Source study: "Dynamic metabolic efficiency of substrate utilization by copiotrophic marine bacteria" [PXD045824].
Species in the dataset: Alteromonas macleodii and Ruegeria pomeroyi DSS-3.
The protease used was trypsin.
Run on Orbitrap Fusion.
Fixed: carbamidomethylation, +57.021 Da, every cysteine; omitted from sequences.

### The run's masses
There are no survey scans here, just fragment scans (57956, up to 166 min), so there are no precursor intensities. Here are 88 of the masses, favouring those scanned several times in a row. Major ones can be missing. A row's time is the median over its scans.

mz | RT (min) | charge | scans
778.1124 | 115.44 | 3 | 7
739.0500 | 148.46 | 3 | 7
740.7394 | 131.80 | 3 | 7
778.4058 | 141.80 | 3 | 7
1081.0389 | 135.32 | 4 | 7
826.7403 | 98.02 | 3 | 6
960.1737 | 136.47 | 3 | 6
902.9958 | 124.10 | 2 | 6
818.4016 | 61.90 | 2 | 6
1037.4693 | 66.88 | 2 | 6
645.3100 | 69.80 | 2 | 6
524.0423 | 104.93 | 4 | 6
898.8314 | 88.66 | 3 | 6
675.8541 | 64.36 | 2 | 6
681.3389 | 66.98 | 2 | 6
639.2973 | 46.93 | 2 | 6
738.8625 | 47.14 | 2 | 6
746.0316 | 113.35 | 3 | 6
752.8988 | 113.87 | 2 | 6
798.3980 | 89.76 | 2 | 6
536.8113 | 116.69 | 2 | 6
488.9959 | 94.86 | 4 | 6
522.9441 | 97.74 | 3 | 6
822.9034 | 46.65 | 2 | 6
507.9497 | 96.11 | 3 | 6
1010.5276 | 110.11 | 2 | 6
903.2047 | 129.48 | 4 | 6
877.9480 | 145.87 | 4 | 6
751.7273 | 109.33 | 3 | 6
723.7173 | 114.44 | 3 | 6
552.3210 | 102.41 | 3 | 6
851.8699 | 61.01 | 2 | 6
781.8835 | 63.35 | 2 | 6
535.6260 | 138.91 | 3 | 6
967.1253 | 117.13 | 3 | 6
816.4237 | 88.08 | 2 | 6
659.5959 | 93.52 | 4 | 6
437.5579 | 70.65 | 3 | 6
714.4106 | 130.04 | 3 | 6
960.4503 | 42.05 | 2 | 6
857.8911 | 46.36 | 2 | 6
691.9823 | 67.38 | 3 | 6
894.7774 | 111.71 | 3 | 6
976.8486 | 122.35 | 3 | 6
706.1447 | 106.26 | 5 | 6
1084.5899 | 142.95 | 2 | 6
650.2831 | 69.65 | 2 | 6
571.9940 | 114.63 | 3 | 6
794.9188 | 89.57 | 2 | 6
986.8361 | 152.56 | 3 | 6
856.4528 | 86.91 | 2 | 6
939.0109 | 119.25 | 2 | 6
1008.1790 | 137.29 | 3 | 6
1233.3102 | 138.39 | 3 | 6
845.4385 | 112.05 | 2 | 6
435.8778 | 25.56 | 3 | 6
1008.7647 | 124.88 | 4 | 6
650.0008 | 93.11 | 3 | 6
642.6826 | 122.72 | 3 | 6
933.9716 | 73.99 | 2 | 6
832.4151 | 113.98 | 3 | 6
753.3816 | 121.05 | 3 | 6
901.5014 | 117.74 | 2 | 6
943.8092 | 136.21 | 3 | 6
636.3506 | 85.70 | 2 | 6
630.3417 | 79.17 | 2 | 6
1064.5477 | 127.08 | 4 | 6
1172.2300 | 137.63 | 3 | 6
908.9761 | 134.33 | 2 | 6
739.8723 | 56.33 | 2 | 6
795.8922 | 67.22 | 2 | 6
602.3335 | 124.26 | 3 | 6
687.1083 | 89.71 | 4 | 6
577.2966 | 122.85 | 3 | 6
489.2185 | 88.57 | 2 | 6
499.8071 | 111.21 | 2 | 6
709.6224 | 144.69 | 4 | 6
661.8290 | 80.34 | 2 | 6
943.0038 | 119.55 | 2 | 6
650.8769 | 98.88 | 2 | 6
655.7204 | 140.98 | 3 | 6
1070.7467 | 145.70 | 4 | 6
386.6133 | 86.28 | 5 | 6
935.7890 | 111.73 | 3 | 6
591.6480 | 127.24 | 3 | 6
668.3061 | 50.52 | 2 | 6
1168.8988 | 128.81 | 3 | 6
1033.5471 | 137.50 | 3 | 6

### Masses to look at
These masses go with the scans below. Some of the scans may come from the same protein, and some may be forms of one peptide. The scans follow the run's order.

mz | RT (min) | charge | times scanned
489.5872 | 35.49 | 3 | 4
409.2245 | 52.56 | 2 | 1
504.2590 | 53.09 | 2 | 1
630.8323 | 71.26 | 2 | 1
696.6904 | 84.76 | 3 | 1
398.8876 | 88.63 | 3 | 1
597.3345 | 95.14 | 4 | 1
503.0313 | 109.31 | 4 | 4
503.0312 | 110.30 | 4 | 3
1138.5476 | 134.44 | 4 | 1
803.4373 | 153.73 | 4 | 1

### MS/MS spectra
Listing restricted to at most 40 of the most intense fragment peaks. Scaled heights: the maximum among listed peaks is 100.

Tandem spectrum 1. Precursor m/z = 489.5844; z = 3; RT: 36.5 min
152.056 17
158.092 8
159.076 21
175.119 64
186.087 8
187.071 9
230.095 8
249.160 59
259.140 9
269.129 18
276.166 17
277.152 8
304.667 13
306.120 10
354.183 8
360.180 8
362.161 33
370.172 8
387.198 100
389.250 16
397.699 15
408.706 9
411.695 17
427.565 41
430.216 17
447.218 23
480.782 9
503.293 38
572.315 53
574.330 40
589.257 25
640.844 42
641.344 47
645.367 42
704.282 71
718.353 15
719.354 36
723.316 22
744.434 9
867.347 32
Match: GEHGRGEVAANLTR
Certainty: 0.99
Annotation:
mz,ion
158.092,y1-17
159.076,a2
175.119,y1
186.087,internal AN
187.071,b2
259.140,y2-17
269.129,b5^2
276.166,y2
306.120,b3-18
362.161,b7^2
389.250,y3
411.695,b8^2
427.565,y12^3
447.218,b9^2
503.293,y4
572.315,y11^2
574.330,y5
640.844,y12^2
641.344,y12^2+i
645.367,y6
723.316,b7
744.434,y7

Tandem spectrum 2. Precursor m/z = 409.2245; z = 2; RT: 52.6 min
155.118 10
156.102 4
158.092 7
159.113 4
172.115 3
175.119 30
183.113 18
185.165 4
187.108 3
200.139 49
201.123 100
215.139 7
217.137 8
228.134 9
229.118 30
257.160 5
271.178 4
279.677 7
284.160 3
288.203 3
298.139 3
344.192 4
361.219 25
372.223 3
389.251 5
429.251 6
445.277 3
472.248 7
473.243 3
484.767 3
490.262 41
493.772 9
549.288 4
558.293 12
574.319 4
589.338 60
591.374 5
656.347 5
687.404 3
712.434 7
Match: DLVESVR
Certainty: 0.99
Annotation:
mz,ion
158.092,y1-17
159.113,internal SV-28
175.119,y1
187.108,internal SV
201.123,a2
229.118,b2
257.160,y2-17
344.192,y3-17
361.219,y3
472.248,y4-18
490.262,y4

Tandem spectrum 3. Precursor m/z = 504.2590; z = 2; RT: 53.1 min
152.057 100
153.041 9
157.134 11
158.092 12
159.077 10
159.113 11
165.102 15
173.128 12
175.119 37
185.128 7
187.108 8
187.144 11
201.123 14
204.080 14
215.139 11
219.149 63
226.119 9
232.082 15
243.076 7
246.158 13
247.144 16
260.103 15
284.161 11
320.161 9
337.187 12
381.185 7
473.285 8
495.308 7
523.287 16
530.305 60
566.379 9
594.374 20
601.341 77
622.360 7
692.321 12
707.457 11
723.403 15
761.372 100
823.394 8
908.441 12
Match: VFCAGANIR
Certainty: 0.99
Annotation:
mz,ion
158.092,y1-17
175.119,y1
219.149,a2
247.144,b2
473.285,y4
530.305,y5
601.341,y6
761.372,y7
908.441,y8

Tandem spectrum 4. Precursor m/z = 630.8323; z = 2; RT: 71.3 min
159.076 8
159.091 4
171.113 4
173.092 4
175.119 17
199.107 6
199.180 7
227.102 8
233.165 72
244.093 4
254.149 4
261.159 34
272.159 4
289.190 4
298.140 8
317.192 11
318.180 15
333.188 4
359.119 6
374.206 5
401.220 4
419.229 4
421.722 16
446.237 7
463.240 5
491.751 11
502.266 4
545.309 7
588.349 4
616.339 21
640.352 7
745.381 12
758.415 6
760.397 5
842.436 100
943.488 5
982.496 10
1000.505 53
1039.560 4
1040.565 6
Match: FLGTPEAVEAAR
Certainty: 0.99
Annotation:
mz,ion
159.076,internal GT
171.113,internal LG
175.119,y1
199.107,internal TP
227.102,internal PE
233.165,a2
254.149,internal LGT-18
261.159,b2
272.159,internal LGT
298.140,internal PEA
317.192,y3
318.180,b3
401.220,b4-18
419.229,b4
421.722,y8^2
446.237,y4
463.240,y9-18^2
491.751,y10-18^2
545.309,y5
616.339,y6
745.381,y7
842.436,y8
943.488,y9
982.496,y10-18
1000.505,y10

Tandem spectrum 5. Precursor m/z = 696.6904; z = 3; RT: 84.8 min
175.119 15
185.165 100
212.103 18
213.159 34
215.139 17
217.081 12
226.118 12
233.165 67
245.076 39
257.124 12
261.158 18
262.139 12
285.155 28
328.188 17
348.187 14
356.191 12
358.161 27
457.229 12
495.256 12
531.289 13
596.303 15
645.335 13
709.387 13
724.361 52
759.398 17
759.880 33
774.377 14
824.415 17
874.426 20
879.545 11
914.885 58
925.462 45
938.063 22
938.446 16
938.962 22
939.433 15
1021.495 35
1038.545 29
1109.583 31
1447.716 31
Match: LVDEIAPNSKFDEVVQER
Certainty: 0.99
Annotation:
mz,ion
175.119,y1
185.165,a2
213.159,b2
328.188,b3
358.161,internal DEI
457.229,b4
531.289,y4
724.361,y12^2
759.398,y6
759.880,y13^2
874.426,y7
1021.495,y8
1447.716,y12
Looks chimeric with: VGQALTDLTFSNK (2+), giving b3 285.155, y3 348.187, b4 356.191, y4 495.256, y5 596.303, y6 709.387, y7 824.415, y8 925.462, y9 1038.545, y10 1109.583

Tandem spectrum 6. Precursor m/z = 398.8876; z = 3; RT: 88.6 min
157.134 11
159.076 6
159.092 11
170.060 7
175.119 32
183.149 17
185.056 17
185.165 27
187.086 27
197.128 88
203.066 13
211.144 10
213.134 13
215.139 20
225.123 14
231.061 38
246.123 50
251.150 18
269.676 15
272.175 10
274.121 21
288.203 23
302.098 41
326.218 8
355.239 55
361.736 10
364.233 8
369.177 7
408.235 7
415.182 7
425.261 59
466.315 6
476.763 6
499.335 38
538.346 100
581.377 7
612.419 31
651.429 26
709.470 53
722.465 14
Match: ELDDAILHLR
Certainty: 0.99
Annotation:
mz,ion
175.119,y1
213.134,y3^2
215.139,a2
225.123,b2-18
269.676,y4^2
288.203,y2
302.098,internal DDA
326.218,y5^2
361.736,y6^2
364.233,internal ILH
408.235,y3-17
415.182,internal LDDA
425.261,y3
476.763,y8^2
538.346,y4
651.429,y5
722.465,y6

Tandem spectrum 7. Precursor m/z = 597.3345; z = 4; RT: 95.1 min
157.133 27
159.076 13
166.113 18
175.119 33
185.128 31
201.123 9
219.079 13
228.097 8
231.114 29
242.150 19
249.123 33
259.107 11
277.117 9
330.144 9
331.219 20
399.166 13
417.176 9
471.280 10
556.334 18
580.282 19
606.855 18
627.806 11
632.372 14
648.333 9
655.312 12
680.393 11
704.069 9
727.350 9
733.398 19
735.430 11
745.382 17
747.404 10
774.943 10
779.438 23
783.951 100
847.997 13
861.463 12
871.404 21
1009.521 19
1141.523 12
Match: EFASASVKPSGLTGIALTPLDRR
Certainty: 0.90
Annotation:
mz,ion
157.133,internal IA-28
159.076,internal AS
166.113,y2^2
175.119,y1
185.128,internal IA
242.150,internal GIA
249.123,a2
259.107,b2-18
277.117,b2
330.144,b3-18
331.219,y2
417.176,b4-18
471.280,y8^2
556.334,y10^2
606.855,y11^2
680.393,y20^3
704.069,y21^3
735.430,y14^2
774.943,y15-18^2
783.951,y15^2
847.997,y16^2

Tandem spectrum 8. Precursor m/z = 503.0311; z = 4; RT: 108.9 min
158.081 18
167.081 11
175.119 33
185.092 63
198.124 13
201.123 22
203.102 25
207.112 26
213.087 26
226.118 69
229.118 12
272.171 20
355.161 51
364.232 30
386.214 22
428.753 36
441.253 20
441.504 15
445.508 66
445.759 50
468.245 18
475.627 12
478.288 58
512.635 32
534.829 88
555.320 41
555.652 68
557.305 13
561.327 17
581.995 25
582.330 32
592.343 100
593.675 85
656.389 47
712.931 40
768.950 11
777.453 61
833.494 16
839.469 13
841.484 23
Match: ETPQEIKDLVESVRIPR
Certainty: 0.99
Annotation:
mz,ion
175.119,y1
198.124,internal PQ-28
201.123,internal DL-28
203.102,a2
213.087,b2-18
226.118,internal PQ
229.118,internal DL
272.171,y2
355.161,internal PQE
364.232,y6^2
428.753,y7^2
445.508,y15^4
445.759,y15^4+i
468.245,internal PQEI
475.627,y12^3
478.288,y8^2
534.829,y9^2
561.327,y14^3
592.343,y10^2
593.675,y15^3
656.389,y11^2
712.931,y12^2
777.453,y13^2
839.469,y7-17
841.484,y14^2

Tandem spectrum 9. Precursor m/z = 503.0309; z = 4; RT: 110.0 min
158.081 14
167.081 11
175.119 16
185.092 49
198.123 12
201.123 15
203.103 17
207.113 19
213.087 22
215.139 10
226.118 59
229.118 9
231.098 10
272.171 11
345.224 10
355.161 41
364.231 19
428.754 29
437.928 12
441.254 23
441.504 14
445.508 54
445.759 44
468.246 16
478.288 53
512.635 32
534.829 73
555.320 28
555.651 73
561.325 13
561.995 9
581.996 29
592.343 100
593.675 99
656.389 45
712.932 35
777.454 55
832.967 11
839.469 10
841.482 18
The same precursor as scan 8. The peaks in common include scan 8's y10^2, y11^2, y12^2, y13^2, y14^2, y14^3, y15^3 and y15^4.
Match: ETPQEIKDLVESVRIPR
Certainty: 0.99
Annotation:
mz,ion
175.119,y1
198.123,internal PQ-28
201.123,internal DL-28
203.103,a2
213.087,b2-18
226.118,internal PQ
229.118,internal DL
231.098,b2
272.171,y2
355.161,internal PQE
364.231,y6^2
428.754,y7^2
437.928,y11^3
445.508,y15^4
445.759,y15^4+i
468.246,internal PQEI
478.288,y8^2
534.829,y9^2
561.325,y14^3
592.343,y10^2
593.675,y15^3
656.389,y11^2
712.932,y12^2
777.454,y13^2
832.967,y14-17^2
839.469,y7-17
841.482,y14^2

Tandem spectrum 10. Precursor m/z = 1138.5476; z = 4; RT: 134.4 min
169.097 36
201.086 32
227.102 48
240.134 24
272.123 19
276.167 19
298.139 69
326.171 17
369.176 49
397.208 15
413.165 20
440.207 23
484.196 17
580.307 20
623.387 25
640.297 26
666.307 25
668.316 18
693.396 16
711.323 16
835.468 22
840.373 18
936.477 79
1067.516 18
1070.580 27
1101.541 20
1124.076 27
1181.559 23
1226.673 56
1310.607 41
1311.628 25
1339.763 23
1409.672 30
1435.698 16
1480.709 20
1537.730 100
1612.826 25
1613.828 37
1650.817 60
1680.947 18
Match: none found

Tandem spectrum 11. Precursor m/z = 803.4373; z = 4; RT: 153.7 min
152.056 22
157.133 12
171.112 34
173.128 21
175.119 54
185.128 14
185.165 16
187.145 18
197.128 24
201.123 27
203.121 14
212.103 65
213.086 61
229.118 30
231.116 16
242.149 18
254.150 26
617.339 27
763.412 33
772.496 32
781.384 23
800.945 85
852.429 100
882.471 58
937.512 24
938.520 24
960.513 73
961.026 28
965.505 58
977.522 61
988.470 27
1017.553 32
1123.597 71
Match: no reliable match

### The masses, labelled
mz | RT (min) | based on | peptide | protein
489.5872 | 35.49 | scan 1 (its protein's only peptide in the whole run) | GEHGRGEVAANLTR | Uroporphyrinogen-III synthase, putative (Q5LLR8) (rests on one peptide)
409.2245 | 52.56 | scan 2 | DLVESVR | Sodium/solute symporter family protein (Q5LSF8)
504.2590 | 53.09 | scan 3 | VFCAGANIR | Enoyl-CoA hydratase/isomerase family protein (Q5LM64)
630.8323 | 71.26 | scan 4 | FLGTPEAVEAAR | Enoyl-CoA hydratase/isomerase family protein (Q5LM64)
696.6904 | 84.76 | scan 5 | LVDEIAPNSKFDEVVQER | Enoyl-CoA hydratase/isomerase family protein (Q5LM64)
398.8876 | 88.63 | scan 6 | ELDDAILHLR | Enoyl-CoA hydratase/isomerase family protein (Q5LM64)
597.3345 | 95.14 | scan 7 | EFASASVKPSGLTGIALTPLDRR | Enoyl-CoA hydratase/isomerase family protein (Q5LM64)
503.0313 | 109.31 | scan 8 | ETPQEIKDLVESVRIPR | Sodium/solute symporter family protein (Q5LSF8)
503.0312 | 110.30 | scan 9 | ETPQEIKDLVESVRIPR | Sodium/solute symporter family protein (Q5LSF8)
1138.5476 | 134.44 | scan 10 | unassigned | -
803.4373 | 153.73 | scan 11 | unassigned | -

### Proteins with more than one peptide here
- Scans 2, 8 and 9: 2 peptides of Sodium/solute symporter family protein (SPO1810, Q5LSF8). These scans cover residues 570-586 of its 594 residues.
- Scans 3, 4, 5, 6 and 7: 5 peptides of Enoyl-CoA hydratase/isomerase family protein (SPO3700, Q5LM64). These scans cover residues 83-91, 209-226, 229-251, 307-316 and 437-448 of its 553 residues.